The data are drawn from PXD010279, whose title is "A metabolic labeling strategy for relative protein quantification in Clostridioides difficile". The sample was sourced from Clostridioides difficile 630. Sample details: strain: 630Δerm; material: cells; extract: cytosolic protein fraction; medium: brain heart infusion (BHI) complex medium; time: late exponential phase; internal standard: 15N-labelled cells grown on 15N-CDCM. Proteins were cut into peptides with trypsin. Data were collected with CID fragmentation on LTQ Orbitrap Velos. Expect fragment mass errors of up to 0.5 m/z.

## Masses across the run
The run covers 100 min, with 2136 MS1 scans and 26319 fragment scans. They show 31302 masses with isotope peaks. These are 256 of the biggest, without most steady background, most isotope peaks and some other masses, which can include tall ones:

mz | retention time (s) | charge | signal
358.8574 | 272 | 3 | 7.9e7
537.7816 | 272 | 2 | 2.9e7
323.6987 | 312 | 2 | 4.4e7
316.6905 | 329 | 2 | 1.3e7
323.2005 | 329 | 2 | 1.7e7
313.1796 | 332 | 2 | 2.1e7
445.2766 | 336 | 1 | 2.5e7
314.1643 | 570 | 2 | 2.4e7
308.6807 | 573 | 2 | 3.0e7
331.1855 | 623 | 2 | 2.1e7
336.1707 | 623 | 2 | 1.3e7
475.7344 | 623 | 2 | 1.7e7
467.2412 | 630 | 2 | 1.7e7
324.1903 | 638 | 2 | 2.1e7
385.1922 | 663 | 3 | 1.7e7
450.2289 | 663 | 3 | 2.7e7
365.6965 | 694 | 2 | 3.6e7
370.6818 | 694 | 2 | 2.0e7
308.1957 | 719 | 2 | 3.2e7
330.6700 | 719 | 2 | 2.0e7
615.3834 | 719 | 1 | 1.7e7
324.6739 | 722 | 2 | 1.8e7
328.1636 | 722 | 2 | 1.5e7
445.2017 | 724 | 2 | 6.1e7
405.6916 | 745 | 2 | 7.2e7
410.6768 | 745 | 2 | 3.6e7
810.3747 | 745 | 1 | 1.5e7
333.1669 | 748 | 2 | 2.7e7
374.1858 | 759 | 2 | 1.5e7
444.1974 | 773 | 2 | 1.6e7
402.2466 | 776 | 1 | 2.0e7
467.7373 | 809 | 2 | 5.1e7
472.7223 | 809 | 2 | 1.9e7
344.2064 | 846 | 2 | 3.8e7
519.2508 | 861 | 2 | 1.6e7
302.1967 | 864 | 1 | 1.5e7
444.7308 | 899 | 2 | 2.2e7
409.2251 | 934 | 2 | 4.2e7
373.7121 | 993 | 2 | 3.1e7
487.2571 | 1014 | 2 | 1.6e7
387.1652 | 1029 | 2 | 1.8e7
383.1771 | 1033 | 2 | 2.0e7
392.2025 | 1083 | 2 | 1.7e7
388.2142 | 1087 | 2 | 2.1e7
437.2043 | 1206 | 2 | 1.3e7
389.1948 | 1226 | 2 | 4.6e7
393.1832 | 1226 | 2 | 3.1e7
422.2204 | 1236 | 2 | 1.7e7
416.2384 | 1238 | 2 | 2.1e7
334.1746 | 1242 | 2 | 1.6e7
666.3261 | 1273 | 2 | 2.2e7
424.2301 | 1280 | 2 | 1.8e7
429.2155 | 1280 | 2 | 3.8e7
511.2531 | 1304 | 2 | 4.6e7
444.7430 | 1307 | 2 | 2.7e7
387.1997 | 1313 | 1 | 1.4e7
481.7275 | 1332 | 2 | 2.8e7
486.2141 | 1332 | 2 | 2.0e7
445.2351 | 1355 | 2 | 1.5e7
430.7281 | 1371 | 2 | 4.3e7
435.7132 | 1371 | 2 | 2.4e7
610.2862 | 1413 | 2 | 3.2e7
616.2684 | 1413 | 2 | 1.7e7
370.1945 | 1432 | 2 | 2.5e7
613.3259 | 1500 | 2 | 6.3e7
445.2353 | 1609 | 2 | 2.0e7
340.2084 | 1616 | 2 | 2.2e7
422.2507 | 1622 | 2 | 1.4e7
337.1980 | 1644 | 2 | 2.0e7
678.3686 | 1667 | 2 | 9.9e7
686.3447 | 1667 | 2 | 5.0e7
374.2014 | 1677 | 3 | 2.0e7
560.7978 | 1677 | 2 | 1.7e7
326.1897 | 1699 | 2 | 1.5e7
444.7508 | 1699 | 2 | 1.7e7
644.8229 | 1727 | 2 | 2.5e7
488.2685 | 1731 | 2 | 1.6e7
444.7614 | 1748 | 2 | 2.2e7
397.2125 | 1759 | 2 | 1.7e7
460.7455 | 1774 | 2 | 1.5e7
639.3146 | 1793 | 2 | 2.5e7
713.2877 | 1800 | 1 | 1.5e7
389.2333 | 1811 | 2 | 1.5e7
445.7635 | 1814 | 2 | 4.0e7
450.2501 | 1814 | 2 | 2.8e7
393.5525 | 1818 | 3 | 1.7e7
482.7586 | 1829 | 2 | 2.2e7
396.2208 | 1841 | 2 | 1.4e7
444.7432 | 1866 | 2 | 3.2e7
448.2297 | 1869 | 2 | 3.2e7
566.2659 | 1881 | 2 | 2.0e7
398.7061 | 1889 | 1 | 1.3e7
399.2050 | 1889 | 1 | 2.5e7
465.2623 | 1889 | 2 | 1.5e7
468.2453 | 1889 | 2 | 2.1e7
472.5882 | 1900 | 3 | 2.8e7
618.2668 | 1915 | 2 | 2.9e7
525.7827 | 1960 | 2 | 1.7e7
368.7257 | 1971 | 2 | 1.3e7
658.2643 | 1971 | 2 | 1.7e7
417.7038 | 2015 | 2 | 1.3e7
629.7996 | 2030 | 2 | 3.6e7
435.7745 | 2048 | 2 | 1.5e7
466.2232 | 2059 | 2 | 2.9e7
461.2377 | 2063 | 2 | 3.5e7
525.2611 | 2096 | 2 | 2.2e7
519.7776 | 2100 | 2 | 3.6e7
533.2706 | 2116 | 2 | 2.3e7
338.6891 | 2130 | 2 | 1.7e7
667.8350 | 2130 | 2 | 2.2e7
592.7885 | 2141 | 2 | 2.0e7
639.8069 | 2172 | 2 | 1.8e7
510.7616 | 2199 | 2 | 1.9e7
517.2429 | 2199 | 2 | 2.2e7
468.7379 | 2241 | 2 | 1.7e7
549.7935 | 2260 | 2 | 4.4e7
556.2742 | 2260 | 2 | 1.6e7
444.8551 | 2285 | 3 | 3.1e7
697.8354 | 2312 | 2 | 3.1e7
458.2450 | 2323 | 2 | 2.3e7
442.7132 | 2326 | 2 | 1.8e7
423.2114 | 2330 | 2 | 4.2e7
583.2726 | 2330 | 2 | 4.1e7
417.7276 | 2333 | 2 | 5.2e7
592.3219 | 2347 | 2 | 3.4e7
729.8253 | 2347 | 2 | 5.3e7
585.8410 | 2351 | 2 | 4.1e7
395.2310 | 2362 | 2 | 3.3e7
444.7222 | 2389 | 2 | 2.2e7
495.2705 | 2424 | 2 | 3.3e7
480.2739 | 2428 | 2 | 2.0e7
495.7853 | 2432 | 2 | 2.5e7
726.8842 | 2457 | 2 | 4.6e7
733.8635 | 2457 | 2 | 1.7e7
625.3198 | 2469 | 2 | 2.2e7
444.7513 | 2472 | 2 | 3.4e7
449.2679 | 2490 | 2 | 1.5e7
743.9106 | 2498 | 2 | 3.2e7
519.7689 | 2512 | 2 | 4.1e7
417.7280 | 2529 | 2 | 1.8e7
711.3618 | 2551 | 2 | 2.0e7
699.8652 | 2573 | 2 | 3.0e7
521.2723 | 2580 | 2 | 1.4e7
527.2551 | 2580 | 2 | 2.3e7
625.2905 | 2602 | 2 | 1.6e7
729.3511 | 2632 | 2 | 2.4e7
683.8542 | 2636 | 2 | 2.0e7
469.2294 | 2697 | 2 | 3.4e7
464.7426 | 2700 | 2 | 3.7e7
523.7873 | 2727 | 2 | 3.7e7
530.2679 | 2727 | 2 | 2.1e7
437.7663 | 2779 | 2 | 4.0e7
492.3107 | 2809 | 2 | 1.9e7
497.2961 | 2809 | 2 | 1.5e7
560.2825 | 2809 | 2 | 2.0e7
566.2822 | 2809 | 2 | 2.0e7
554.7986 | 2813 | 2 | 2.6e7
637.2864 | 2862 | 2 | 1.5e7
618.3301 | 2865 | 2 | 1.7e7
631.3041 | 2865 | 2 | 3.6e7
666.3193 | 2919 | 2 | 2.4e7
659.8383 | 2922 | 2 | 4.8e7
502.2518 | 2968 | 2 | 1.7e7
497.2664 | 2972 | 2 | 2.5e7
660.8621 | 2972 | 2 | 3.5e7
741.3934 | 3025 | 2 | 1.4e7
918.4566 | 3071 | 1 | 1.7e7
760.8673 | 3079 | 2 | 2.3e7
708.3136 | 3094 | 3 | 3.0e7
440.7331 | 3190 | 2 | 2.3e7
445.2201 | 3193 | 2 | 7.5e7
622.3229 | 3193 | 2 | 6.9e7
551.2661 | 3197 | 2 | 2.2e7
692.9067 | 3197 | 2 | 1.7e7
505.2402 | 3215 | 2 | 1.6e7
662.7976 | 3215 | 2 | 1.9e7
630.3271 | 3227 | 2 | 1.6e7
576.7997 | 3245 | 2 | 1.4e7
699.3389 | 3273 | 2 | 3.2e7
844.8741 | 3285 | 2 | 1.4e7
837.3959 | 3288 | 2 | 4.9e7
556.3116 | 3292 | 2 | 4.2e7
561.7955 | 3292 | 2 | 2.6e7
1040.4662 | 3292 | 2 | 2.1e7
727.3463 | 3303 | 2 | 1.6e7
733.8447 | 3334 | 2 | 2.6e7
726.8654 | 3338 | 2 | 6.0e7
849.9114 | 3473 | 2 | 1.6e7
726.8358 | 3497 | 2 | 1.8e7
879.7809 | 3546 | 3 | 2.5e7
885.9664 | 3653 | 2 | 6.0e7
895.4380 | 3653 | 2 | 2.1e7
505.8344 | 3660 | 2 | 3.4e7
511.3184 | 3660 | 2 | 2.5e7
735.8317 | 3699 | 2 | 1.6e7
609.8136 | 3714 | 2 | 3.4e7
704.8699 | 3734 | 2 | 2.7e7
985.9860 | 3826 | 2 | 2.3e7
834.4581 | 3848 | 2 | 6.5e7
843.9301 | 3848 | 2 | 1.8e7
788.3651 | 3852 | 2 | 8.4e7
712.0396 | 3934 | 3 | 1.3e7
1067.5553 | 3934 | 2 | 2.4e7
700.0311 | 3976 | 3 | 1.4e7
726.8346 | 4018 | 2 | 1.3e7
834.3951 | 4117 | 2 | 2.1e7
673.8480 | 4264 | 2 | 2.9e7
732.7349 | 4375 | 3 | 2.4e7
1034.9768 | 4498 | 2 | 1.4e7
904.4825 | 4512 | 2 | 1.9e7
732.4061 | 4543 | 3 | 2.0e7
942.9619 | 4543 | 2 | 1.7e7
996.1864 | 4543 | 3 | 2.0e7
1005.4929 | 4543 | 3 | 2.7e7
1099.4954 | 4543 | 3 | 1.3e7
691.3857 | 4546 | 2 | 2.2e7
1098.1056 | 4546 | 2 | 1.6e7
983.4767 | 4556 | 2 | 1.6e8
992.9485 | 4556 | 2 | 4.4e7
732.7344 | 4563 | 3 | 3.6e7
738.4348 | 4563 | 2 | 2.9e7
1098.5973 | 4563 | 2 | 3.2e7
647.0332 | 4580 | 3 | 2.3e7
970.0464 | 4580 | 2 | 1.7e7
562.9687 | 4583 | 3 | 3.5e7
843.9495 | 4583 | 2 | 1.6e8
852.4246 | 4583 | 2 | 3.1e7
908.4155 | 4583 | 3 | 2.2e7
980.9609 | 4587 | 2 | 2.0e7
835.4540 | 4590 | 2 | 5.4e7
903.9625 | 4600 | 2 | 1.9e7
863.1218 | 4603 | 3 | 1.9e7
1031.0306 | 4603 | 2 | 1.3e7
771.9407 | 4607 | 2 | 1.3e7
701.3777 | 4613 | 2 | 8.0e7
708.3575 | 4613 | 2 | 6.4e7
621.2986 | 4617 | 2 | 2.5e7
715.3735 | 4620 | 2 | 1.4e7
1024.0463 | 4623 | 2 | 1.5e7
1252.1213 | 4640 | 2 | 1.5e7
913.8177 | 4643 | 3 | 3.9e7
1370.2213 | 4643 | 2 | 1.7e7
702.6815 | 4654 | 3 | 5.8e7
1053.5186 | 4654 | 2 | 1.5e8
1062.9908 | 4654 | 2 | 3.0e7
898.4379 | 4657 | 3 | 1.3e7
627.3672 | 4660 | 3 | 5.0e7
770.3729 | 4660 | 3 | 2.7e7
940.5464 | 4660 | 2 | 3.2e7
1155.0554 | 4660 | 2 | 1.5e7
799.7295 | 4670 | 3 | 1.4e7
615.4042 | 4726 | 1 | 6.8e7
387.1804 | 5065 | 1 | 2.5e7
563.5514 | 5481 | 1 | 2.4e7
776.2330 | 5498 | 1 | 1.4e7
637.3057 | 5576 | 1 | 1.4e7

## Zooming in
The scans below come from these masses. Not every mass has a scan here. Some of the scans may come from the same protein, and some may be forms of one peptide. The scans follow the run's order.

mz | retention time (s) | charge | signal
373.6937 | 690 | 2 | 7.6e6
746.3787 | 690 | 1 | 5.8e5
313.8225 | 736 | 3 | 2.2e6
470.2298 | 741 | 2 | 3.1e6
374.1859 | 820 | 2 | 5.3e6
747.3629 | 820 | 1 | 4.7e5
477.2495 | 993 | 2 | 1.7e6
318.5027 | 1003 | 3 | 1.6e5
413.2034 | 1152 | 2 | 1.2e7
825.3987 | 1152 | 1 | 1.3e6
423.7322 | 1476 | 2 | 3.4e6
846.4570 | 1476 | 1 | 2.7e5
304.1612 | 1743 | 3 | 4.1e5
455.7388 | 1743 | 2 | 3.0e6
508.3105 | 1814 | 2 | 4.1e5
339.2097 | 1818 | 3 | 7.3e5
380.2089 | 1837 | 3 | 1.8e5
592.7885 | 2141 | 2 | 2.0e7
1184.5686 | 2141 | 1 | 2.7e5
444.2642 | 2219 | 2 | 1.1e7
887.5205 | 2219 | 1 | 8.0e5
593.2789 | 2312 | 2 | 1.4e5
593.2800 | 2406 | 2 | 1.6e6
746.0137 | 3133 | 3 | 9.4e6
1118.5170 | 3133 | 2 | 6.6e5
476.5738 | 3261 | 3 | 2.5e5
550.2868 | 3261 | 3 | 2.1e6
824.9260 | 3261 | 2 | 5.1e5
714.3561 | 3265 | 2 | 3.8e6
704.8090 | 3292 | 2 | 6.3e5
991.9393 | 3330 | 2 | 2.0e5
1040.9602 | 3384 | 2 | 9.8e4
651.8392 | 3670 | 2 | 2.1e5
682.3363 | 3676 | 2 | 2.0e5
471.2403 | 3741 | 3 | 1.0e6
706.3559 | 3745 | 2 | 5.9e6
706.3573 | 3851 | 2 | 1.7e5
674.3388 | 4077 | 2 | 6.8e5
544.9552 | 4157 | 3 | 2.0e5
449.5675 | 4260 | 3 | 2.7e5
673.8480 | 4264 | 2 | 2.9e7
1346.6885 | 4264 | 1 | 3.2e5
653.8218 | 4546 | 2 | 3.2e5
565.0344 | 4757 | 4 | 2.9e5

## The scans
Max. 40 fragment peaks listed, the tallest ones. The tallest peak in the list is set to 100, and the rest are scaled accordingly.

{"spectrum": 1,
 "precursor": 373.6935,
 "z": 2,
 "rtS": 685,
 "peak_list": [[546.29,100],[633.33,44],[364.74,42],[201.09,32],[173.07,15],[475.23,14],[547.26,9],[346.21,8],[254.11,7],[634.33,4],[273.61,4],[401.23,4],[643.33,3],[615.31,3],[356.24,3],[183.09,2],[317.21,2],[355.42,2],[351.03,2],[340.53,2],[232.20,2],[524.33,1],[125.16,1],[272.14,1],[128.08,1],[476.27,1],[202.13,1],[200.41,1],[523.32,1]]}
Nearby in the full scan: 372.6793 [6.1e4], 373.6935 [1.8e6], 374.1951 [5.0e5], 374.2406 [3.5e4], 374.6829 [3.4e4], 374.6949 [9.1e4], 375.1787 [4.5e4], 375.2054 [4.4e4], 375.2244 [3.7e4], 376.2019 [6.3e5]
Annotated peaks: y2 (232.20) | y3 (346.21) | y4 (475.23) | y5 (546.29) | y5^2+ (273.61) | y6 (633.33) | y6^2+ (317.21) | b2 (201.09) | b4 (401.23) | y6-H2O (615.31) | b2-H2O (183.09) | b3-H2O (254.11) | a2 (173.07) | precursor-H2O^2+ (364.74) | y4 13C (476.27) | y5 13C (547.26) | y6 13C (634.33)
Assignment: ISAENGR
Est. probability: 99%

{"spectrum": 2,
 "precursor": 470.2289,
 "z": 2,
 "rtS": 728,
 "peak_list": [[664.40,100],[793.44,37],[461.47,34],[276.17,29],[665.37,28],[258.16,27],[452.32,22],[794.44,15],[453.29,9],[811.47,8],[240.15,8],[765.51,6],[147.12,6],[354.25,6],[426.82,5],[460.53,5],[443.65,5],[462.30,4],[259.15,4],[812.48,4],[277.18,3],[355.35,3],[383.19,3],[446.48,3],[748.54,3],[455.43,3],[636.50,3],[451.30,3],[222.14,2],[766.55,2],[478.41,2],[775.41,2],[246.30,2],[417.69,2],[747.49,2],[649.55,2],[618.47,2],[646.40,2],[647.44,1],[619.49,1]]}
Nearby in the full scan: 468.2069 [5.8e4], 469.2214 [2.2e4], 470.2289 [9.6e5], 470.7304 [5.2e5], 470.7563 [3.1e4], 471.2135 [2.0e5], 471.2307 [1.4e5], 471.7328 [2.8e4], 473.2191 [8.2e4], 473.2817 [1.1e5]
Annotated peaks: y2 (276.17) | y6 (765.51) | y6^2+ (383.19) | y7^2+ (426.82) | b4 (478.41) | b6 (664.40) | b7 (793.44) | y2-H2O (258.16) | y6-H2O (747.49) | b6-H2O (646.40) | b7-H2O (775.41) | precursor-H2O^2+ (461.47) | b6 13C (665.37) | y6 13C (766.55) | b7 13C (794.44)
Assignment: SSFRGEEK
Est. probability: 99%

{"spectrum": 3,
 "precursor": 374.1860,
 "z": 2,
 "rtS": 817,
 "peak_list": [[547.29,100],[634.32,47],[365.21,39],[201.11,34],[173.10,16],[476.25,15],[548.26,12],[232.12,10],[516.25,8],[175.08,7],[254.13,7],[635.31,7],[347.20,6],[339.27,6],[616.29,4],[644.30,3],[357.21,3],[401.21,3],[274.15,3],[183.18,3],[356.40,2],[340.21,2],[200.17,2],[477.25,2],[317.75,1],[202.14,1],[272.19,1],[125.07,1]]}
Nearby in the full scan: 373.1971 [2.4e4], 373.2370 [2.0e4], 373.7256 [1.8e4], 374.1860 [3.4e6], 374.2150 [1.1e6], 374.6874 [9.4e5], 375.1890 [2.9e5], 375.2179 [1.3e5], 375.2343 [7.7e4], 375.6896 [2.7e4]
Against scan 1, the neutral mass is about 0.99 Da heavier. Shared peaks include that scan's b2, b4 and y2.
Annotated peaks: y1 (175.08) | y2 (232.12) | y3 (347.20) | y4 (476.25) | y5 (547.29) | y5^2+ (274.15) | y6 (634.32) | b2 (201.11) | b3 (272.19) | b4 (401.21) | b5 (516.25) | y6-H2O (616.29) | b2-H2O (183.18) | b3-H2O (254.13) | a2 (173.10) | precursor-H2O^2+ (365.21) | y4 13C (477.25) | y5 13C (548.26) | y6 13C (635.31)
Assignment: ISAEN[Deamidated]GR
Est. probability: 99%

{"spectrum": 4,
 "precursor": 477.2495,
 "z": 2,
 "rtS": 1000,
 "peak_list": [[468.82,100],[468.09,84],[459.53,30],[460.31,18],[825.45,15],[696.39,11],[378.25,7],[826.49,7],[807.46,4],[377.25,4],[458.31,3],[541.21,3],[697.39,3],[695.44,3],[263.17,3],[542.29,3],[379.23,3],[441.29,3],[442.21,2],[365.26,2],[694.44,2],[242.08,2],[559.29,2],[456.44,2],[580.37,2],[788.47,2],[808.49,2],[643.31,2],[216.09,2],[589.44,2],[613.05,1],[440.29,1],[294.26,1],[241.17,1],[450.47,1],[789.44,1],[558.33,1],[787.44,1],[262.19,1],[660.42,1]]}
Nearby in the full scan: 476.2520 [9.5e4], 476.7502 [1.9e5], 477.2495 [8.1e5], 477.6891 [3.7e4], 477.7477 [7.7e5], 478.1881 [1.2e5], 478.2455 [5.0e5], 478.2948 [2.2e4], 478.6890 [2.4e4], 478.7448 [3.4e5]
Annotated peaks: y2 (294.26) | y3 (365.26) | y6 (696.39) | y7 (825.45) | b4 (460.31) | precursor-H2O^2+ (468.09) | y6 13C (697.39) | y7 13C (826.49)
Assignment: KETTEAFK
Est. probability: 99%

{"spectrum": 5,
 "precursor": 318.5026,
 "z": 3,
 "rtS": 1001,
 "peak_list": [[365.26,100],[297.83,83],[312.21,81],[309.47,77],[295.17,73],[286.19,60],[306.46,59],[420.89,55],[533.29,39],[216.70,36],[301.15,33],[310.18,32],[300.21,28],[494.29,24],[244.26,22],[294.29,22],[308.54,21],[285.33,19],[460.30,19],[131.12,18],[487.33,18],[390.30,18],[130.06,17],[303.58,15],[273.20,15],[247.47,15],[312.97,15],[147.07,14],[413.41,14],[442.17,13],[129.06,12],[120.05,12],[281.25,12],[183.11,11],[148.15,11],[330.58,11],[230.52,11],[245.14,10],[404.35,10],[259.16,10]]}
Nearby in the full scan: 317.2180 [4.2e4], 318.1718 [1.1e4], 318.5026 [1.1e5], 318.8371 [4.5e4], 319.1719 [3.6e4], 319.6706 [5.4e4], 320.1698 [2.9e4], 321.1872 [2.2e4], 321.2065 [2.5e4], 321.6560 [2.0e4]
Same neutral mass as scan 4, at another charge and at about the same time. Shared peaks include that scan's b4, y2 and y3.
Annotated peaks: y1 (147.07) | y2 (294.29) | y3 (365.26) | y4 (494.29) | y7^2+ (413.41) | b4 (460.30) | b5^2+ (295.17) | b7^2+ or y7-H2O^2+ (404.35) | immonium F (120.05)
Assignment: KETTEAFK
Est. probability: 99%

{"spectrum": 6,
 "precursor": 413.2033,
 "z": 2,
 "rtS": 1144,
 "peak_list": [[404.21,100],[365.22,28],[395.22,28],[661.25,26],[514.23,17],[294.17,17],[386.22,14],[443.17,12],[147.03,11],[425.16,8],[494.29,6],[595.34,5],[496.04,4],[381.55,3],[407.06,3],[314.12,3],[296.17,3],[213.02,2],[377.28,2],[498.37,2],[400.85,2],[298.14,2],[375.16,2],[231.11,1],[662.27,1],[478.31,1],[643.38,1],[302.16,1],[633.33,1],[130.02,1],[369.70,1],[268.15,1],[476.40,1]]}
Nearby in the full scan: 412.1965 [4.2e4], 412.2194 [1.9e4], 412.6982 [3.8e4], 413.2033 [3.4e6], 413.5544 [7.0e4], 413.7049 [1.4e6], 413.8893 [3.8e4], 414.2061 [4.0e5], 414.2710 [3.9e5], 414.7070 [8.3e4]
Relative to scan 5, the neutral mass is about 128.09 Da lighter. The peaks in common include scan 5's y1, y2, y3 and y4.
Annotated peaks: y1 (147.03) | y2 (294.17) | y3 (365.22) | y4 (494.29) | y5 (595.34) | y5^2+ (298.14) | b2 (231.11) | b2-H2O (213.02) | b3-H2O (314.12) | b4-H2O (443.17) | b5-H2O (514.23) | b6-H2O (661.25) | precursor-H2O^2+ (404.21) | b6-H2O 13C (662.27)
Assignment: ETTEAFK
Est. probability: 95%

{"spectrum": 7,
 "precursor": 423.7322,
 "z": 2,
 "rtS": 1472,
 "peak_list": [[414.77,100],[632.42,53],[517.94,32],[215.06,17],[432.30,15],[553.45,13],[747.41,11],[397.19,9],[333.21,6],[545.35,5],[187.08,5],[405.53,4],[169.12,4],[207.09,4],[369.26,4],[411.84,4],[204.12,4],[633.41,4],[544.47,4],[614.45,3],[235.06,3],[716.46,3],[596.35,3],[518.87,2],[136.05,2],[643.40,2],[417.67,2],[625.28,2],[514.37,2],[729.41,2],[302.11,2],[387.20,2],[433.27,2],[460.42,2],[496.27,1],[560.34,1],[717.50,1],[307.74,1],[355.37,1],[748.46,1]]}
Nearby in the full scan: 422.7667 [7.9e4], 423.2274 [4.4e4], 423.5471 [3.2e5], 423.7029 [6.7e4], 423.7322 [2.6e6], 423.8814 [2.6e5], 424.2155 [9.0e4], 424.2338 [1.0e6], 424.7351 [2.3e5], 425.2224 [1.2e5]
Annotated peaks: y2 (204.12) | y3 (333.21) | y4 (432.30) | y5 (545.35) | y6 (632.42) | y7 (747.41) | b2 (215.06) | b3 (302.11) | b5 (514.37) | b6 (643.40) | y6-H2O (614.45) | y7-H2O (729.41) | b4-H2O (397.19) | b5-H2O (496.27) | b6-H2O (625.28) | precursor-H2O^2+ (414.77) | y4 13C (433.27) | y6 13C (633.41) | y7 13C (748.46)
Assignment: VDSLVEGK
Est. probability: 99%

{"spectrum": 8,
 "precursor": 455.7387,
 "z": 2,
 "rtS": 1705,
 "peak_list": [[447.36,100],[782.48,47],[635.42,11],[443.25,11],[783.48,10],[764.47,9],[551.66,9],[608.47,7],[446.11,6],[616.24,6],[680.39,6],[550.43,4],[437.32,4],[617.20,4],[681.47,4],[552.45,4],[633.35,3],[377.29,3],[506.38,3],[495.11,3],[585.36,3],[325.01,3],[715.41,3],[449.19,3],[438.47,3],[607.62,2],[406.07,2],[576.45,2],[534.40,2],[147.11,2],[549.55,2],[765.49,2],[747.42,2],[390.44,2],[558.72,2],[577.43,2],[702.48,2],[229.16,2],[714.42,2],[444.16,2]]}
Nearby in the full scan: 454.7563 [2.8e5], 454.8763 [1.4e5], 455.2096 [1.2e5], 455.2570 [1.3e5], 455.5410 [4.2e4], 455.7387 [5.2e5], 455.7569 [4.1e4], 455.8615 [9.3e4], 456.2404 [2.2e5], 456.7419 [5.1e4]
Annotated peaks: y1 (147.11) | y5 (635.42) | y6 (782.48) | b4 (534.40) | b5 (633.35) | b6 (764.47) | b6-NH3 (747.42) | y6 13C (783.48)
Assignment: KFEEVMK
Est. probability: 99%

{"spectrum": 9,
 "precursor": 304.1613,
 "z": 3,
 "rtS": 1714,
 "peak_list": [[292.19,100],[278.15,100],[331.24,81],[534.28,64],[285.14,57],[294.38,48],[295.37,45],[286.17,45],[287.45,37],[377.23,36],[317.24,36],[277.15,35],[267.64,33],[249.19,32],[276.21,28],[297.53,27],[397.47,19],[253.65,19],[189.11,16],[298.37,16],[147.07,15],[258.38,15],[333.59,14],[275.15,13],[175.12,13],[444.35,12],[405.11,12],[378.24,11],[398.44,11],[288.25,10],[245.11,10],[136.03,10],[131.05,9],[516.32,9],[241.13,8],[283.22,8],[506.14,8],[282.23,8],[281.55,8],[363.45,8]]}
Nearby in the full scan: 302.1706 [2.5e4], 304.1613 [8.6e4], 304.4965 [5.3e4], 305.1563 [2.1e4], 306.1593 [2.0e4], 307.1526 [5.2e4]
Annotated peaks: y1 (147.07) | y2 (278.15) | y3 (377.23) | y3^2+ (189.11) | y4^2+ (253.65) | b2 (276.21) | b4 (534.28) | b4^2+ (267.64) | b5^2+ (317.24) | y3 13C (378.24)
Assignment: KFEEVMK
Est. probability: 99%

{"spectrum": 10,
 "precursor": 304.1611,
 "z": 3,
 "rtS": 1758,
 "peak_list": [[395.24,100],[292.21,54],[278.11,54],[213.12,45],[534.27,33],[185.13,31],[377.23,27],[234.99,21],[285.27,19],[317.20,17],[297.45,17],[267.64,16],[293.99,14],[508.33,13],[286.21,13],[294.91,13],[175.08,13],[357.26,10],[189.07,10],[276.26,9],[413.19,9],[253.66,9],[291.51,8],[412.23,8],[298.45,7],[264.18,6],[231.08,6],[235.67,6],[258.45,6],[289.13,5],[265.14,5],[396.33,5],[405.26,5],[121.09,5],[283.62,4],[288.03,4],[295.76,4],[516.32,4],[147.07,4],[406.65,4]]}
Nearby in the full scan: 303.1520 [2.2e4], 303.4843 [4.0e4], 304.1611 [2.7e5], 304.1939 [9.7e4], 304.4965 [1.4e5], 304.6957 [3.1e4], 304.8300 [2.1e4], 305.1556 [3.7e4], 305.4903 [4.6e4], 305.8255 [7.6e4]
The same precursor as scan 9. The peaks in common include scan 9's b2, b4, b4^2+, b5^2+, y1, y2, y3 and y4^2+.
Annotated peaks: y1 (147.07) | y2 (278.11) | y3 (377.23) | y4^2+ (253.66) | b2 (276.26) | b3 (405.26) | b4 (534.27) | b4^2+ (267.64) | b5^2+ (317.20) | b4-H2O (516.32)
Assignment: KFEEVMK
Est. probability: 99%

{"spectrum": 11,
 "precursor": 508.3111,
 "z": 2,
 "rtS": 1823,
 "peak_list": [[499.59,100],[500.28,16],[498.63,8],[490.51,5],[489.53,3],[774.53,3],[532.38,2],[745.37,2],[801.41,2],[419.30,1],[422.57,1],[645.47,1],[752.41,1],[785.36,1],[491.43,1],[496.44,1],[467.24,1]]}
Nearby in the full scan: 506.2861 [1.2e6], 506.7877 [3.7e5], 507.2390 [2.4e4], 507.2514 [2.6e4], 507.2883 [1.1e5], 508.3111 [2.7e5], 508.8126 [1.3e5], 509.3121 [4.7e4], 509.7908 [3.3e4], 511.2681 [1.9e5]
Annotated peaks: y5 (532.38) | y7 (774.53) | precursor-H2O^2+ (499.59) | precursor-NH3^2+ (500.28)
Assignment: QLEIISGKK
Est. probability: 99%

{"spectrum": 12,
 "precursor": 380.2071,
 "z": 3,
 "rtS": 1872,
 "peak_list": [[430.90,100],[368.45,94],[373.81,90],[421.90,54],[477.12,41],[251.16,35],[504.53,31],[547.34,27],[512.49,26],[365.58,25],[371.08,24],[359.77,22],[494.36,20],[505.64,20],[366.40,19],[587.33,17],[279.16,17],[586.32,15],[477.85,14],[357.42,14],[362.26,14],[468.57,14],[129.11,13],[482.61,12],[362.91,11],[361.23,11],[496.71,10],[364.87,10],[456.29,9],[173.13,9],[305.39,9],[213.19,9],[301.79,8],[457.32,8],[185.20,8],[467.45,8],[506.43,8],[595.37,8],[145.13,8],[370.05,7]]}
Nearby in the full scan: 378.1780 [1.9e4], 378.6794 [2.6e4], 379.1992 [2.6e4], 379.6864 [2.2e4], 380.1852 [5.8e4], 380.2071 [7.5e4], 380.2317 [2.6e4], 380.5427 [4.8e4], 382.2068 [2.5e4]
Annotated peaks: y4 (494.36) | y5 (595.37) | y8^2+ (477.12) | b9^2+ (496.71) | y1-H2O (129.11)
Assignment: GKKETTEAFK
Est. probability: 99%

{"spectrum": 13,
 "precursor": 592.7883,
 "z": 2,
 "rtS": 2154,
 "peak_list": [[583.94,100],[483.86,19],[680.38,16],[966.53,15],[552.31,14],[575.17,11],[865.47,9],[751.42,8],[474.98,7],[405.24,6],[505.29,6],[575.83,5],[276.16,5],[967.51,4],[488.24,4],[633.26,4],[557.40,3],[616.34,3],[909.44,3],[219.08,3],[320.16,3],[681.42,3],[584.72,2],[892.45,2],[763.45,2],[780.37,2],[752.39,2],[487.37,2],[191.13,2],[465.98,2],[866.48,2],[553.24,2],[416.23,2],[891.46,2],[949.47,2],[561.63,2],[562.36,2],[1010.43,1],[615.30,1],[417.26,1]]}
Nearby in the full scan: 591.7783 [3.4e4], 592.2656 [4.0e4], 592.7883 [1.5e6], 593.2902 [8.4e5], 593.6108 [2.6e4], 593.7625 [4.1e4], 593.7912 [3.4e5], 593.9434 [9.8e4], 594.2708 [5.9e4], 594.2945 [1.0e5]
Annotated peaks: y2 (276.16) | y3 (405.24) | y4 (552.31) | y5 (680.38) | y6 (751.42) | y7 (865.47) | y8 (966.53) | y8^2+ (483.86) | y9^2+ (557.40) | b2 (219.08) | b3 (320.16) | b5 (505.29) | b6 (633.26) | b7 (780.37) | b8 (909.44) | b4-H2O (416.23) | b5-NH3 (488.24) | b6-H2O (615.30) | b6-NH3 (616.34) | b7-NH3 (763.45) | b8-H2O (891.46) | b8-NH3 (892.45) | a2 (191.13) | precursor-H2O^2+ (583.94) | y4 13C (553.24) | y5 13C (681.42) | y7 13C (866.48) | y8 13C (967.51)
Assignment: AFTNAQFETR
Est. probability: 99%

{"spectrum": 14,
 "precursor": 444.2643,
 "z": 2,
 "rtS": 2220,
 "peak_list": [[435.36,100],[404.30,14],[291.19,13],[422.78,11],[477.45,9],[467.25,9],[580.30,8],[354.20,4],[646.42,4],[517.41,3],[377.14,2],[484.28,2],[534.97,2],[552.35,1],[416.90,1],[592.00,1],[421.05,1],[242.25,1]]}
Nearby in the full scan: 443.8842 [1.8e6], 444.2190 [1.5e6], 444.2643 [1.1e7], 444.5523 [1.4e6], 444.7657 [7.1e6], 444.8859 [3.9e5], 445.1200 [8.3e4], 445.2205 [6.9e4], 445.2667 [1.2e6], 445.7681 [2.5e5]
Annotated peaks: y3 (291.19) | y4 (404.30) | y5 (517.41) | y6 (646.42) | b4 (484.28) | b3-NH3 (354.20) | b4-NH3 (467.25) | b5-NH3 (580.30) | precursor-H2O^2+ (435.36)
Assignment: QLEIISGK
Est. probability: 99%

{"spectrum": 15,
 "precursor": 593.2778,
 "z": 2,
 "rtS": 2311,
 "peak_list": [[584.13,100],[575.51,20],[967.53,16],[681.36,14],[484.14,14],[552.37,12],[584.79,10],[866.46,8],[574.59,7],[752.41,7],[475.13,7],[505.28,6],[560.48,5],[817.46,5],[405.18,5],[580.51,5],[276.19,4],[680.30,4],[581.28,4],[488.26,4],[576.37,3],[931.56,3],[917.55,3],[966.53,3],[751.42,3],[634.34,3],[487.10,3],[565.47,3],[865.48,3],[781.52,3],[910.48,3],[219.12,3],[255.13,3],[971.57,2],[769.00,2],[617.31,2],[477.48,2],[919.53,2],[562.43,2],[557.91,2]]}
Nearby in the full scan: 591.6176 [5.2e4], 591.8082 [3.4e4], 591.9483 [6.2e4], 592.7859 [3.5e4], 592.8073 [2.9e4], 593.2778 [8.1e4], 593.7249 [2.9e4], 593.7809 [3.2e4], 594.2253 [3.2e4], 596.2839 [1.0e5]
Relative to scan 13, this peptide measures about 0.98 Da heavier. Shared peaks include that scan's b2, b5, y2, y3, y4 and y8^2+.
Annotated peaks: y2 (276.19) | y3 (405.18) | y4 (552.37) | y5 (681.36) | y6 (752.41) | y7 (866.46) | y8 (967.53) | y8^2+ (484.14) | y9^2+ (557.91) | b2 (219.12) | b5 (505.28) | b6 (634.34) | b7 (781.52) | b8 (910.48) | b5-NH3 (488.26) | b6-NH3 (617.31) | precursor-H2O^2+ (584.13)
Assignment: AFTNAQ[Deamidated]FETR
Est. probability: 98%

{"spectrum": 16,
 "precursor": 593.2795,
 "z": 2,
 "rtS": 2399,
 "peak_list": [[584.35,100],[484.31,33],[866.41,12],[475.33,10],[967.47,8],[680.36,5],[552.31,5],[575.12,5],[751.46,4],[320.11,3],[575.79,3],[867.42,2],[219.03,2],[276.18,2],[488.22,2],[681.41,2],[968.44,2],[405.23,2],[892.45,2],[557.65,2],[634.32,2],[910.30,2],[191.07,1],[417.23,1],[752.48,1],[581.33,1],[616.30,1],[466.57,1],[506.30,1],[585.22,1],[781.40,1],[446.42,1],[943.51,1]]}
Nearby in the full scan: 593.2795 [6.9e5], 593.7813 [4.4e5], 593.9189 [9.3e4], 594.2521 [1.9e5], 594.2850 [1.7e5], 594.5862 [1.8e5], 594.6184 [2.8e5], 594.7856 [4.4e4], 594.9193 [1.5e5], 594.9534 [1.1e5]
The same precursor as scan 15. A modification may sit on another residue here, which would move the fragments between the two sites. Recurring here: that scan's b6, b7, y2, y3, y4, y7, y8 and y8^2+.
Annotated peaks: y2 (276.18) | y3 (405.23) | y4 (552.31) | y5 (680.36) | y6 (751.46) | y7 (866.41) | y8 (967.47) | y8^2+ (484.31) | b2 (219.03) | b3 (320.11) | b5 (506.30) | b6 (634.32) | b7 (781.40) | y8-H2O^2+ (475.33) | precursor-H2O^2+ (584.35) | y5 13C (681.41) | y6 13C (752.48) | y7 13C (867.42) | y8 13C (968.44)
Assignment: AFTN[Deamidated]AQFETR
Est. probability: 95%

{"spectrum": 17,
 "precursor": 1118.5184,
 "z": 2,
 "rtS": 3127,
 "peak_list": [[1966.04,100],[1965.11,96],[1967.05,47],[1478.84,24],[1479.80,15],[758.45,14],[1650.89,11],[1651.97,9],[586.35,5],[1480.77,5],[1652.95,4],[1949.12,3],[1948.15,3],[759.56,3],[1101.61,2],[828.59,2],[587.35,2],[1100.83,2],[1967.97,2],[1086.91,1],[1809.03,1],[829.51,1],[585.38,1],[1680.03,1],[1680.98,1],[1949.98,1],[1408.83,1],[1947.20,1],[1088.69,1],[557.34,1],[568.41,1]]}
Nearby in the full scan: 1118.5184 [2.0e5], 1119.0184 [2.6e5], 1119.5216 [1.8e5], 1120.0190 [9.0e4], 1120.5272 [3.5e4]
Annotated peaks: y5 (586.35) | y7 (758.45) | b8 (828.59) | b10 (1088.69) | b14 (1478.84) | b16 (1650.89) | b19 (1965.11) | b19-NH3 (1948.15) | y5 13C (587.35) | y7 13C (759.56) | b14 13C (1479.80) | b16 13C (1651.97) | b19-NH3 13C (1949.12) | b19 13C (1966.04)
Assignment: RAAEETGLPYAGFDGDQADPR
Est. probability: 90%

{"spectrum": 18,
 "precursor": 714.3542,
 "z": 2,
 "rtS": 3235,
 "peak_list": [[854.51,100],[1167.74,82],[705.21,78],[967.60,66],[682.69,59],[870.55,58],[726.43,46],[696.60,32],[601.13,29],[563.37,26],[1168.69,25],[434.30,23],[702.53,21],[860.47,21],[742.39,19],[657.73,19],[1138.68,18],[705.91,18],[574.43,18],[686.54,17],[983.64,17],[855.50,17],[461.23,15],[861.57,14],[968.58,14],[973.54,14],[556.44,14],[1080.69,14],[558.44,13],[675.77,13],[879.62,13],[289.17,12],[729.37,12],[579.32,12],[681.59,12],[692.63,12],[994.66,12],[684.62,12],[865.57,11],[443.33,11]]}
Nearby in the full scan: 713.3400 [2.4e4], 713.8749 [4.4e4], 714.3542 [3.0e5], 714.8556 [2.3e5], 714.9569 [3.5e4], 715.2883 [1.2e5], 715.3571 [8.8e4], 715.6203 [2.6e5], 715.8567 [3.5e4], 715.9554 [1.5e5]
Annotated peaks: y3 (434.30) | y4 (563.37) | y5 (726.43) | y6 (854.51) | y7 (967.60) | y8 (1080.69) | y9 (1167.74) | b4 (461.23) | b5 (574.43) | b6 (702.53) | b7 (865.57) | b8 (994.66) | b4-H2O (443.33) | b5-H2O (556.44) | precursor-H2O^2+ (705.21) | y6 13C (855.50) | y7 13C (968.58) | y9 13C (1168.69)
Assignment: LM[Oxidation]SLIQYEMQR
Est. probability: 99%

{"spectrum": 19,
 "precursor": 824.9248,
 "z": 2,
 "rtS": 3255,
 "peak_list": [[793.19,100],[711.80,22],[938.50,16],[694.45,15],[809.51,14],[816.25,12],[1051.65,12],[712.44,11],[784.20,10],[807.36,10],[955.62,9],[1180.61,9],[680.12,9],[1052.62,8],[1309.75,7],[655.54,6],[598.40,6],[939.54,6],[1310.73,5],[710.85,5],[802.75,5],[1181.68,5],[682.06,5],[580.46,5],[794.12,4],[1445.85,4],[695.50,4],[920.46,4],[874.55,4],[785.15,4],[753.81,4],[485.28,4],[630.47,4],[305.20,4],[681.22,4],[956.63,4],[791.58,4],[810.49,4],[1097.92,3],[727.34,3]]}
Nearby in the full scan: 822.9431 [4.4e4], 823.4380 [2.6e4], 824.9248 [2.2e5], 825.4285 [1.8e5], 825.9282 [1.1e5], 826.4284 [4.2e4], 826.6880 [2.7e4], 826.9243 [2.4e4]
Annotated peaks: y3 (305.20) | y6 (694.45) | y7 (809.51) | y8 (938.50) | y9 (1051.65) | y10 (1180.61) | y11 (1309.75) | y11^2+ (655.54) | y12^2+ (711.80) | b5 (598.40) | b8 (955.62) | b12 (1445.85) | y7-H2O (791.58) | y8-H2O (920.46) | precursor-H2O^2+ (816.25) | y6 13C (695.50) | y7 13C (810.49) | y8 13C (939.54) | b8 13C (956.63) | y10 13C (1181.68) | y11 13C (1310.73)
Assignment: LLIEELEDNM[Oxidation]KTGK
Est. probability: 99%

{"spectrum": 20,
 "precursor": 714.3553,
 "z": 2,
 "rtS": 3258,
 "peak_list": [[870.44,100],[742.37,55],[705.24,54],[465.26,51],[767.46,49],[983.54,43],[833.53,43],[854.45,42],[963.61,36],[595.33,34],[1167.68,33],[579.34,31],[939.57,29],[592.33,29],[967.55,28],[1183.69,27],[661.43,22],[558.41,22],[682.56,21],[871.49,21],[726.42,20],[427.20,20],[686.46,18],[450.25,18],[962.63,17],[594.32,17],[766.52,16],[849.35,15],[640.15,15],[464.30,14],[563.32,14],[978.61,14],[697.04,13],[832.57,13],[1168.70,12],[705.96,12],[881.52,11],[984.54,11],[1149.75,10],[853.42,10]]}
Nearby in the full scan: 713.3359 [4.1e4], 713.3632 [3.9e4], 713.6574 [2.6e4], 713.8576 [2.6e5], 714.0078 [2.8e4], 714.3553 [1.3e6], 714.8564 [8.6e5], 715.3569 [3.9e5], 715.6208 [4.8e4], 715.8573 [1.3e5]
Annotated peaks: y3 (450.25) | y4 (579.34) | y5 (742.37) | y6 (870.44) | y7 (983.54) | y9 (1183.69) | y9^2+ (592.33) | b5 (558.41) | b6 (686.46) | b8 (978.61) | y6-NH3 (853.42) | b7-NH3 (832.57) | precursor-H2O^2+ (705.24) | y6 13C (871.49) | y7 13C (984.54)
Assignment: LMSLIQYEM[Oxidation]QR
Est. probability: 99%

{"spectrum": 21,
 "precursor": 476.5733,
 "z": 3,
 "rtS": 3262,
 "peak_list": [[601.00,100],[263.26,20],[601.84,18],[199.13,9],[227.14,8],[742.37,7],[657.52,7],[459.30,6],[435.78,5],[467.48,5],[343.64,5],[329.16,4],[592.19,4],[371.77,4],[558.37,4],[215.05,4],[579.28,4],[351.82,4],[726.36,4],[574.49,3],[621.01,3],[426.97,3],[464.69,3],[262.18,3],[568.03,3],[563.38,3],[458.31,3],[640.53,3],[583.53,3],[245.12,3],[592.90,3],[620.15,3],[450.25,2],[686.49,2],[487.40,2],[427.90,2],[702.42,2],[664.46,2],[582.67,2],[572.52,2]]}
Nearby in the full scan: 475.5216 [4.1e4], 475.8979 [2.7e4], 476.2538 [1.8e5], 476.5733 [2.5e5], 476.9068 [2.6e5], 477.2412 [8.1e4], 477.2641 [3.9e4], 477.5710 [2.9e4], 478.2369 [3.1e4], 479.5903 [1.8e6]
Same neutral mass as scan 20, at another charge and at about the same time. Shared peaks include scan 20's b5, b6, y3, y4 and y5.
Annotated peaks: y3 (450.25) | y4 (579.28) | y5 (742.37) | y5^2+ (371.77) | y6^2+ (435.78) | b2 (245.12) | b5 (558.37) | b6 (686.49) | b2-H2O (227.14)
Assignment: LMSLIQYEM[Oxidation]QR
Est. probability: 99%

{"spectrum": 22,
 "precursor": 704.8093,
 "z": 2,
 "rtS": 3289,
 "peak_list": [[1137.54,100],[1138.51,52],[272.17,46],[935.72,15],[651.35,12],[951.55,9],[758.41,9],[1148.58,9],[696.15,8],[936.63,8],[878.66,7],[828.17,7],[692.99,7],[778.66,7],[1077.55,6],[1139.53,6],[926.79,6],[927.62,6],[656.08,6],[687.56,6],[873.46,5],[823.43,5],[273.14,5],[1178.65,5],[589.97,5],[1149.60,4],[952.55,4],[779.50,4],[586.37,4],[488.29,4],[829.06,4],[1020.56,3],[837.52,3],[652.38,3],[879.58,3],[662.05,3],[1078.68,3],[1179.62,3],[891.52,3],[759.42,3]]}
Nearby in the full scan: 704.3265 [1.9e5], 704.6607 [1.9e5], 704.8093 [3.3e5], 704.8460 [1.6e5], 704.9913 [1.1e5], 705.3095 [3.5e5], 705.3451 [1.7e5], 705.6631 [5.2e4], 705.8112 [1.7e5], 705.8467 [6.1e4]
Compared with scan 17, the neutral mass is about 827.42 Da lighter. The peaks in common include that scan's y5 and y7. Moved by the same mass: that scan's b14 to 651.35 (b6 here), b16 to 823.43 (b8 here), b19 to 1137.54 (b11 here).
Annotated peaks: y2 (272.17) | y5 (586.37) | y7 (758.41) | y8 (873.46) | y9 (1020.56) | y10 (1077.55) | y11 (1148.58) | b6 (651.35) | b8 (823.43) | b9 (951.55) | b11 (1137.54) | precursor-H2O^2+ (696.15) | b6 13C (652.38) | y7 13C (759.42) | b9 13C (952.55) | y10 13C (1078.68) | b11 13C (1138.51) | y11 13C (1149.60)
Assignment: PYAGFDGDQADPR
Est. probability: 99%

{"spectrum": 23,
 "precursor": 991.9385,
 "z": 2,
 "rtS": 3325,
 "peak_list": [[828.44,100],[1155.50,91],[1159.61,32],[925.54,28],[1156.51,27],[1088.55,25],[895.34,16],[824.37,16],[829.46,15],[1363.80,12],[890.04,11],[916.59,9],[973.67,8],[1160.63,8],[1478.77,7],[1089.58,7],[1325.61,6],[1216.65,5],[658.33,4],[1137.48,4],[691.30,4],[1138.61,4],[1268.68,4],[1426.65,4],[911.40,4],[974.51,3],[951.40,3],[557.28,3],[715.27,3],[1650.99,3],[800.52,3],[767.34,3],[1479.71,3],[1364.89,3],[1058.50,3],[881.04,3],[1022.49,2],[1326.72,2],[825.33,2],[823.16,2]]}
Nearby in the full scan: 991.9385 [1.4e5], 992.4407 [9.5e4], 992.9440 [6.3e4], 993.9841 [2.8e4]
Compared with scan 17, the neutral mass is about 253.16 Da lighter. Recurring here: scan 17's b8, b10 and b14.
Annotated peaks: y7 (767.34) | y8 (824.37) | y9 (895.34) | y10 (1058.50) | y11 (1155.50) | y12 (1268.68) | y13 (1325.61) | y14 (1426.65) | b5 (557.28) | b6 (658.33) | b7 (715.27) | b8 (828.44) | b9 (925.54) | b10 (1088.55) | b11 (1159.61) | b12 (1216.65) | b13 (1363.80) | b14 (1478.77) | b17^2+ (890.04) | y11-H2O (1137.48) | b18-H2O^2+ (916.59) | a8 (800.52) | y8 13C (825.33) | b8 13C (829.46) | b10 13C (1089.58) | y11-H2O 13C (1138.61) | y11 13C (1156.51) | b11 13C (1160.63) | y13 13C (1326.72) | b13 13C (1364.89) | b14 13C (1479.71)
Assignment: RAAEETGLPYAGFDGDQAD
Est. probability: 99%

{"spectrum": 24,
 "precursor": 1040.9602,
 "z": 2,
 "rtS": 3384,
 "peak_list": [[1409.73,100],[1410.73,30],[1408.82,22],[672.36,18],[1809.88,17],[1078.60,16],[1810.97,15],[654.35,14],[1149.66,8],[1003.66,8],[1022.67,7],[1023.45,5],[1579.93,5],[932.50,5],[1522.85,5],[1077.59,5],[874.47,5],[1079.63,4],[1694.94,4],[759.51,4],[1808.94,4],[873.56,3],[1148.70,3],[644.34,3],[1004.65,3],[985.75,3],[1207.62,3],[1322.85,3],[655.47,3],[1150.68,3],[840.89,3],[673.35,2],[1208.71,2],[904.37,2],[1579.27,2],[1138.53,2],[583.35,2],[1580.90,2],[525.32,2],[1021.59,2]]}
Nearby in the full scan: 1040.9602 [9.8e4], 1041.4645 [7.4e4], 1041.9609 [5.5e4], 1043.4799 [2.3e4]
Annotated peaks: y7 (759.51) | y8 (874.47) | y9 (1021.59) | y10 (1078.60) | y11 (1149.66) | y13 (1409.73) | y14 (1522.85) | y15 (1579.93) | b7 (672.36) | b9 (932.50) | b10 (1003.66) | b12 (1207.62) | b13 (1322.85) | b17 (1694.94) | b7-H2O (654.35) | b10-H2O (985.75) | a7 (644.34) | b18 or y17 (1809.88) | b7 13C (673.35) | b10 13C (1004.65) | y10 13C (1079.63) | y11 13C (1150.68) | b12 13C (1208.71) | y13 13C (1410.73) | y15 13C (1580.90)
Assignment: AAEETGLPYAGFDGDQ[Deamidated]ADPR
Est. probability: 90%

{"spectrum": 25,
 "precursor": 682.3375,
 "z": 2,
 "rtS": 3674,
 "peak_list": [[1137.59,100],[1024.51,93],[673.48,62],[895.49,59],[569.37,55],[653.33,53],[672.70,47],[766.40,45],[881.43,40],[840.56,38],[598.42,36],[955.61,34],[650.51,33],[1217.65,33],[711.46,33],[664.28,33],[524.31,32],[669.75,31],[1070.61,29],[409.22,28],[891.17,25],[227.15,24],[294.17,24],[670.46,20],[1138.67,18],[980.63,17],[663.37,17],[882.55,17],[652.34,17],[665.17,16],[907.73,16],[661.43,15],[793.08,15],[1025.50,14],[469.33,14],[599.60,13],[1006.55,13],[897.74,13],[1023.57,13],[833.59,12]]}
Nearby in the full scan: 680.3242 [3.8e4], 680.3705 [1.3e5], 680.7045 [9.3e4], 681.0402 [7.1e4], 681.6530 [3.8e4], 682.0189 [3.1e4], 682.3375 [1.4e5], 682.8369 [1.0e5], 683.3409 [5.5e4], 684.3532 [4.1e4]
Against scan 19, this peptide measures about 285.17 Da lighter. Recurring here: that scan's b5 and b8. Moved by the same mass: scan 19's y6 to 409.22 (y3 here), y7 to 524.31 (y4 here), y8 to 653.33 (y5 here), y9 to 766.40 (y6 here), y10 to 895.49 (y7 here).
Annotated peaks: y2 (294.17) | y3 (409.22) | y4 (524.31) | y5 (653.33) | y6 (766.40) | y7 (895.49) | y8 (1024.51) | y9 (1137.59) | y9^2+ (569.37) | b2 (227.15) | b4 (469.33) | b5 (598.42) | b6 (711.46) | b7 (840.56) | b8 (955.61) | b9 (1070.61) | b10 (1217.65) | y8-H2O (1006.55) | precursor-H2O^2+ (673.48) | b5 13C (599.60) | y8 13C (1025.50) | y9 13C (1138.67)
Assignment: LLIEELEDN[Deamidated]M[Oxidation]K
Est. probability: 99%

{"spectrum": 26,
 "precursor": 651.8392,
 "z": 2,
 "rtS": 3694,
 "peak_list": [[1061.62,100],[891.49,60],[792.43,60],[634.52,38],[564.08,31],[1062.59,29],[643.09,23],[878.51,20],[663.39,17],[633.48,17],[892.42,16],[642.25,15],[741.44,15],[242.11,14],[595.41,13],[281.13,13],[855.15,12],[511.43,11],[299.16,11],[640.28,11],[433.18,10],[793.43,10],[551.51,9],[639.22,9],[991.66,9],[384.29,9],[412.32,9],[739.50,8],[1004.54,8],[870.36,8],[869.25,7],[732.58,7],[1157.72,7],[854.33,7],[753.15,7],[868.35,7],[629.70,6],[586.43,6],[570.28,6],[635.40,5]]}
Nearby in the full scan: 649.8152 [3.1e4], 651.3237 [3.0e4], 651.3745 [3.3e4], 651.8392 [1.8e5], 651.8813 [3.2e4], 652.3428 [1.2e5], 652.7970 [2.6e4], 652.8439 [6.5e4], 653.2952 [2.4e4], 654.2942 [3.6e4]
Annotated peaks: y3 (433.18) | y4 (564.08) | y5 (663.39) | y6 (792.43) | y7 (891.49) | y8 (1004.54) | y9 (1061.62) | y10^2+ (595.41) | b2 (242.11) | b3 (299.16) | b4 (412.32) | b5 (511.43) | b6 (640.28) | b7 (739.50) | b8 (870.36) | y10-H2O^2+ (586.43) | b3-H2O (281.13) | a4 (384.29) | precursor-H2O^2+ (643.09) | y6 13C (793.43) | y7 13C (892.42) | y9 13C (1062.59)
Assignment: IQGLVEVMEER
Est. probability: 99%

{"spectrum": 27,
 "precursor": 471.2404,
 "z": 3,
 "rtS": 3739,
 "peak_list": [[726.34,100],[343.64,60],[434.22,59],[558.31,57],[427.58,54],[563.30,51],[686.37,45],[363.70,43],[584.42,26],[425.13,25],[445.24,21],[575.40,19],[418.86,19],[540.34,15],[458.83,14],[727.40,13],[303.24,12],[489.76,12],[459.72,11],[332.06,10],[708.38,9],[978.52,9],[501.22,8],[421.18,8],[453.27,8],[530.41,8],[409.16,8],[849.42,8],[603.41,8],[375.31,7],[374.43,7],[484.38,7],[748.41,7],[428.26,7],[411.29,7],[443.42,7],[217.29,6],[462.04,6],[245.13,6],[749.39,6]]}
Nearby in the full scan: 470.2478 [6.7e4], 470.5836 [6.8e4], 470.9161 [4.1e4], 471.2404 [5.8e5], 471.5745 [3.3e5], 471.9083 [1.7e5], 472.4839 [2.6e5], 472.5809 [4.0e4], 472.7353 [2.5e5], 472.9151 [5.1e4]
Compared with scan 18, the neutral mass is about 15.99 Da lighter. Recurring here: scan 18's y3, y4 and y5. Shifted by that mass: that scan's b4 to 445.24, b5 to 558.31, b6 to 686.37, b7 to 849.42, b8 to 978.52.
Annotated peaks: y2 (303.24) | y3 (434.22) | y4 (563.30) | y5 (726.34) | y5^2+ (363.70) | y6^2+ (427.58) | y7^2+ (484.38) | y9^2+ (584.42) | b2 (245.13) | b3 (332.06) | b4 (445.24) | b5 (558.31) | b6 (686.37) | b6^2+ (343.64) | b7 (849.42) | b7^2+ (425.13) | b8 (978.52) | b8^2+ (489.76) | y6-H2O^2+ (418.86) | y9-H2O^2+ (575.40) | b5-H2O (540.34) | a2 (217.29) | y5 13C (727.40)
Assignment: LMSLIQYEMQR
Est. probability: 99%

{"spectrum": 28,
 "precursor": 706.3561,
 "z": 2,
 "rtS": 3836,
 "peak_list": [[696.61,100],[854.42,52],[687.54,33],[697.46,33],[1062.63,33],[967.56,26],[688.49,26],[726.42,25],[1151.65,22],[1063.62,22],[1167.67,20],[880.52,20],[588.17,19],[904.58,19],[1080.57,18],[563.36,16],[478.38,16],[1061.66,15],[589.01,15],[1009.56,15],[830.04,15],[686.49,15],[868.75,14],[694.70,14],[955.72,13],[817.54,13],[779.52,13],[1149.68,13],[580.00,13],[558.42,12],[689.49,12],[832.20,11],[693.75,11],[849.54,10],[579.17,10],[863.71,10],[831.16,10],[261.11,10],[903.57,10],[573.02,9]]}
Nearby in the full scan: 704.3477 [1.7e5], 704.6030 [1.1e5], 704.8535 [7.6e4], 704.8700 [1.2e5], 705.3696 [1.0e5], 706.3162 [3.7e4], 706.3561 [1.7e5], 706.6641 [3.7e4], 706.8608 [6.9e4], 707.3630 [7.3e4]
Same neutral mass as scan 27, in a different charge state, but 2 min later. Recurring here: scan 27's b5, b6, b7, y4 and y5.
Annotated peaks: y4 (563.36) | y5 (726.42) | y6 (854.42) | y7 (967.56) | y8 (1080.57) | y9 (1167.67) | b5 (558.42) | b6 (686.49) | b7 (849.54) | y8-H2O (1062.63) | y9-H2O (1149.68)
Assignment: LMSLIQYEMQR
Est. probability: 99%

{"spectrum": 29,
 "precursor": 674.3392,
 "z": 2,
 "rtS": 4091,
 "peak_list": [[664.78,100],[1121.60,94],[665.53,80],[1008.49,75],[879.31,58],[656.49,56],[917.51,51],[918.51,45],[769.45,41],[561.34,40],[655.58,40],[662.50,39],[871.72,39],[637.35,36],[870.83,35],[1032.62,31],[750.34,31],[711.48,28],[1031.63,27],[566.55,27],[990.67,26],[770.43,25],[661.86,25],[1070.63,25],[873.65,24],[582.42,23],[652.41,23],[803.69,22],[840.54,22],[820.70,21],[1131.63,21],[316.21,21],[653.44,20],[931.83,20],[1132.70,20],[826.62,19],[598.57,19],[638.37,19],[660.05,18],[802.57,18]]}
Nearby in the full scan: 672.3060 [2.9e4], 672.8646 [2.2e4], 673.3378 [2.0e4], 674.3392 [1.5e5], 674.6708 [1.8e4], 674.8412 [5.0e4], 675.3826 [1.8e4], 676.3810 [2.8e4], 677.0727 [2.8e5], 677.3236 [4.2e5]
Against scan 25, this peptide measures about 16.00 Da lighter. Shared peaks include scan 25's b6, b7 and b9. Shifted by that mass: that scan's y5 to 637.35, y6 to 750.34, y7 to 879.31, y8 to 1008.49, y9 to 1121.60.
Annotated peaks: y5 (637.35) | y6 (750.34) | y7 (879.31) | y8 (1008.49) | y9 (1121.60) | y9^2+ (561.34) | b6 (711.48) | b7 (840.54) | b9 (1070.63) | precursor-H2O^2+ (665.53) | y5 13C (638.37)
Assignment: LLIEELEDN[Deamidated]MK
Est. probability: 98%

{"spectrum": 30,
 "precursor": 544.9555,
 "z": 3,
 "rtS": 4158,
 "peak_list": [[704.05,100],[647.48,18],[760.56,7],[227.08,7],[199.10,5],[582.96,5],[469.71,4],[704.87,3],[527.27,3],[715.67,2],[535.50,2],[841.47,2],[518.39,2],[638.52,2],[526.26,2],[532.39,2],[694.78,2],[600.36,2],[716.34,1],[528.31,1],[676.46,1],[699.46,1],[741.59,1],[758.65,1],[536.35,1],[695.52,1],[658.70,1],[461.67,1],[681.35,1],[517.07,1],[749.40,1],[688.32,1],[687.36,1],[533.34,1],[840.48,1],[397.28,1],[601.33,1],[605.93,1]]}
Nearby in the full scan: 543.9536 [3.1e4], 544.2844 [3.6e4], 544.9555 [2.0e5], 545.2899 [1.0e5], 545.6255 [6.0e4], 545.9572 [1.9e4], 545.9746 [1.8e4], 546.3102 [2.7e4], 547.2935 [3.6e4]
Annotated peaks: y9^2+ (518.39) | y10^2+ (582.96) | y11^2+ (647.48) | y12^2+ (704.05) | y13^2+ (760.56) | b2 (227.08) | b9^2+ (535.50) | b12^2+ (715.67) | a2 (199.10)
Assignment: LLIEELEDNMKTGK
Est. probability: 99%

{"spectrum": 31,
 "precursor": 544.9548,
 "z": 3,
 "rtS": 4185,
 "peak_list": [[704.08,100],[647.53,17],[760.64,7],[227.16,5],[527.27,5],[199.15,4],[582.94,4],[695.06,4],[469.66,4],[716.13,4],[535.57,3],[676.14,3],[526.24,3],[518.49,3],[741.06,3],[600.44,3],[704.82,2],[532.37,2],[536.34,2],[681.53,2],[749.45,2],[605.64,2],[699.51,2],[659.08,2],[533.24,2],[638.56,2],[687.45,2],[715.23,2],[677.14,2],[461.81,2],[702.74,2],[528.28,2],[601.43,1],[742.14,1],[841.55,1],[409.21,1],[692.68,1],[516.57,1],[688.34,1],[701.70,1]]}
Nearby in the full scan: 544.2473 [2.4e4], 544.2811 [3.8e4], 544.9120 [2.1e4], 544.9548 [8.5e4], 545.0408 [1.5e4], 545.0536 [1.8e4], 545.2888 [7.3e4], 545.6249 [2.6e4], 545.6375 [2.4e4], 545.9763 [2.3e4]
The same precursor as scan 30 and at about the same time. Recurring here: that scan's b2, b9^2+, y9^2+, y10^2+, y11^2+, y12^2+ and y13^2+.
Annotated peaks: y9^2+ (518.49) | y10^2+ (582.94) | y11^2+ (647.53) | y12^2+ (704.08) | y13^2+ (760.64) | b2 (227.16) | b9^2+ (535.57) | b9-H2O^2+ (526.24) | a2 (199.15)
Assignment: LLIEELEDNMKTGK
Est. probability: 99%

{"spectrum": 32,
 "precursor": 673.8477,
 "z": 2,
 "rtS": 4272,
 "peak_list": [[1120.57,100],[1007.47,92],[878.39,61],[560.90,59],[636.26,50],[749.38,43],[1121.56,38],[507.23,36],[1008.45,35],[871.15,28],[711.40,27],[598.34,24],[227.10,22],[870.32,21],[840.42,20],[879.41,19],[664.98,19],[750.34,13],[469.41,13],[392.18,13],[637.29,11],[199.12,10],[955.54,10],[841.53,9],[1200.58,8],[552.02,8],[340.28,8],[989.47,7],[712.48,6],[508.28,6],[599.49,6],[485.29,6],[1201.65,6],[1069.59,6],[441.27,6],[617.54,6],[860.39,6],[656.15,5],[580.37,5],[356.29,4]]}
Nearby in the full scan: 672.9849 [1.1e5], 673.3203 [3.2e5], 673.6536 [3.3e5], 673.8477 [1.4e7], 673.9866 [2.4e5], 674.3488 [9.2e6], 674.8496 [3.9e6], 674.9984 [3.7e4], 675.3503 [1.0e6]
Against scan 29, the neutral mass is about 0.98 Da lighter. Shared peaks include scan 29's b6, b7 and y9^2+.
Annotated peaks: y3 (392.18) | y4 (507.23) | y5 (636.26) | y6 (749.38) | y7 (878.39) | y8 (1007.47) | y9 (1120.57) | y9^2+ (560.90) | y10^2+ (617.54) | b2 (227.10) | b3 (340.28) | b4 (469.41) | b5 (598.34) | b6 (711.40) | b7 (840.42) | b8 (955.54) | b9 (1069.59) | b10 (1200.58) | y7-H2O (860.39) | y8-H2O (989.47) | b5-H2O (580.37) | a2 (199.12) | a4 (441.27) | precursor-H2O^2+ (664.98) | y4 13C (508.28) | b5 13C (599.49) | y5 13C (637.29) | b6 13C (712.48) | y6 13C (750.34) | b7 13C (841.53) | y7 13C (879.41) | y8 13C (1008.45) | y9 13C (1121.56) | b10 13C (1201.65)
Assignment: LLIEELEDNMK
Est. probability: 99%

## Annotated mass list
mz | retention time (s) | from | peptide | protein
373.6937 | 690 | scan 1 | ISAENGR | hadB
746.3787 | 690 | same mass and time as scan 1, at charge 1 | ISAENGR | hadB
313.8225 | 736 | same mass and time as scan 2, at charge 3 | SSFRGEEK | hadB
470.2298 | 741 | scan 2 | SSFRGEEK | hadB
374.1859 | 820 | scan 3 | ISAEN[Deamidated]GR | hadB
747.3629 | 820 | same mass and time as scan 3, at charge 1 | ISAEN[Deamidated]GR | hadB
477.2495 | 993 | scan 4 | KETTEAFK | hadB
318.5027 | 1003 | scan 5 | KETTEAFK | hadB
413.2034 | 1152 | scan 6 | ETTEAFK | hadB
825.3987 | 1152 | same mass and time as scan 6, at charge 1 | ETTEAFK | hadB
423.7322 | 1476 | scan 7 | VDSLVEGK | hadB
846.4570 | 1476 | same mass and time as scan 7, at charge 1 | VDSLVEGK | hadB
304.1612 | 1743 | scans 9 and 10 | KFEEVMK | hadB
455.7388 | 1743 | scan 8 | KFEEVMK | hadB
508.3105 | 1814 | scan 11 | QLEIISGKK | hadB
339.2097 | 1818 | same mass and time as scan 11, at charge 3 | QLEIISGKK | hadB
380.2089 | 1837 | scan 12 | GKKETTEAFK | hadB
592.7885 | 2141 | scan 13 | AFTNAQFETR | hadB
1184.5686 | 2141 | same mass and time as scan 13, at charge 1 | AFTNAQFETR | hadB
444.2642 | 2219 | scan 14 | QLEIISGK | hadB
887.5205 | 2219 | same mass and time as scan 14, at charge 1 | QLEIISGK | hadB
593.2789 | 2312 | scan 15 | AFTNAQ[Deamidated]FETR | hadB
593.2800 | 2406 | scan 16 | AFTN[Deamidated]AQFETR | hadB
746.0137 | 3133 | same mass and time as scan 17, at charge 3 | RAAEETGLPYAGFDGDQADPR | hadB
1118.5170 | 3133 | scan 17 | RAAEETGLPYAGFDGDQADPR | hadB
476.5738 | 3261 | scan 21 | LMSLIQYEM[Oxidation]QR | hadB
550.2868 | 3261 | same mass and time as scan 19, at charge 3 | LLIEELEDNM[Oxidation]KTGK | hadB
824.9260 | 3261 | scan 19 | LLIEELEDNM[Oxidation]KTGK | hadB
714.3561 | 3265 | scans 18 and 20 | LM[Oxidation]SLIQYEMQR | hadB
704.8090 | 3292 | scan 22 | PYAGFDGDQADPR | hadB
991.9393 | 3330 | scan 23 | RAAEETGLPYAGFDGDQAD | hadB
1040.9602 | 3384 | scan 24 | AAEETGLPYAGFDGDQ[Deamidated]ADPR | hadB
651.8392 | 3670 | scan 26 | IQGLVEVMEER | hadB
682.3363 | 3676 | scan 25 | LLIEELEDN[Deamidated]M[Oxidation]K | hadB
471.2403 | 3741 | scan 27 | LMSLIQYEMQR | hadB
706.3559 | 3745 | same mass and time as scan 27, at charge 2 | LMSLIQYEMQR | hadB
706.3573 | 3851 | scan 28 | LMSLIQYEMQR | hadB
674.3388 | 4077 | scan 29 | LLIEELEDN[Deamidated]MK | hadB
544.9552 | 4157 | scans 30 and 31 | LLIEELEDNMKTGK | hadB
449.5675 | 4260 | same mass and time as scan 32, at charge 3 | LLIEELEDNMK | hadB
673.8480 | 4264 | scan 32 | LLIEELEDNMK | hadB
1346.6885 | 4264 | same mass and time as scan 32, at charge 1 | LLIEELEDNMK | hadB
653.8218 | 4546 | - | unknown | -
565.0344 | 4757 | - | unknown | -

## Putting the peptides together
- Scans 1, 2, 3, 4, 5, 6, 7, 8, 9, 10, 11, 12, 13, 14, 15, 16, 17, 18, 19, 20, 21, 22, 23, 24, 25, 26, 27, 28, 29, 30, 31 and 32: 18 peptides of (R)-2-hydroxyisocaproyl-CoA dehydratase alpha subunit (hadB, Q5U924). These scans cover residues 166-174, 179-192, 226-257, 327-334 and 348-400 of its 408 residues.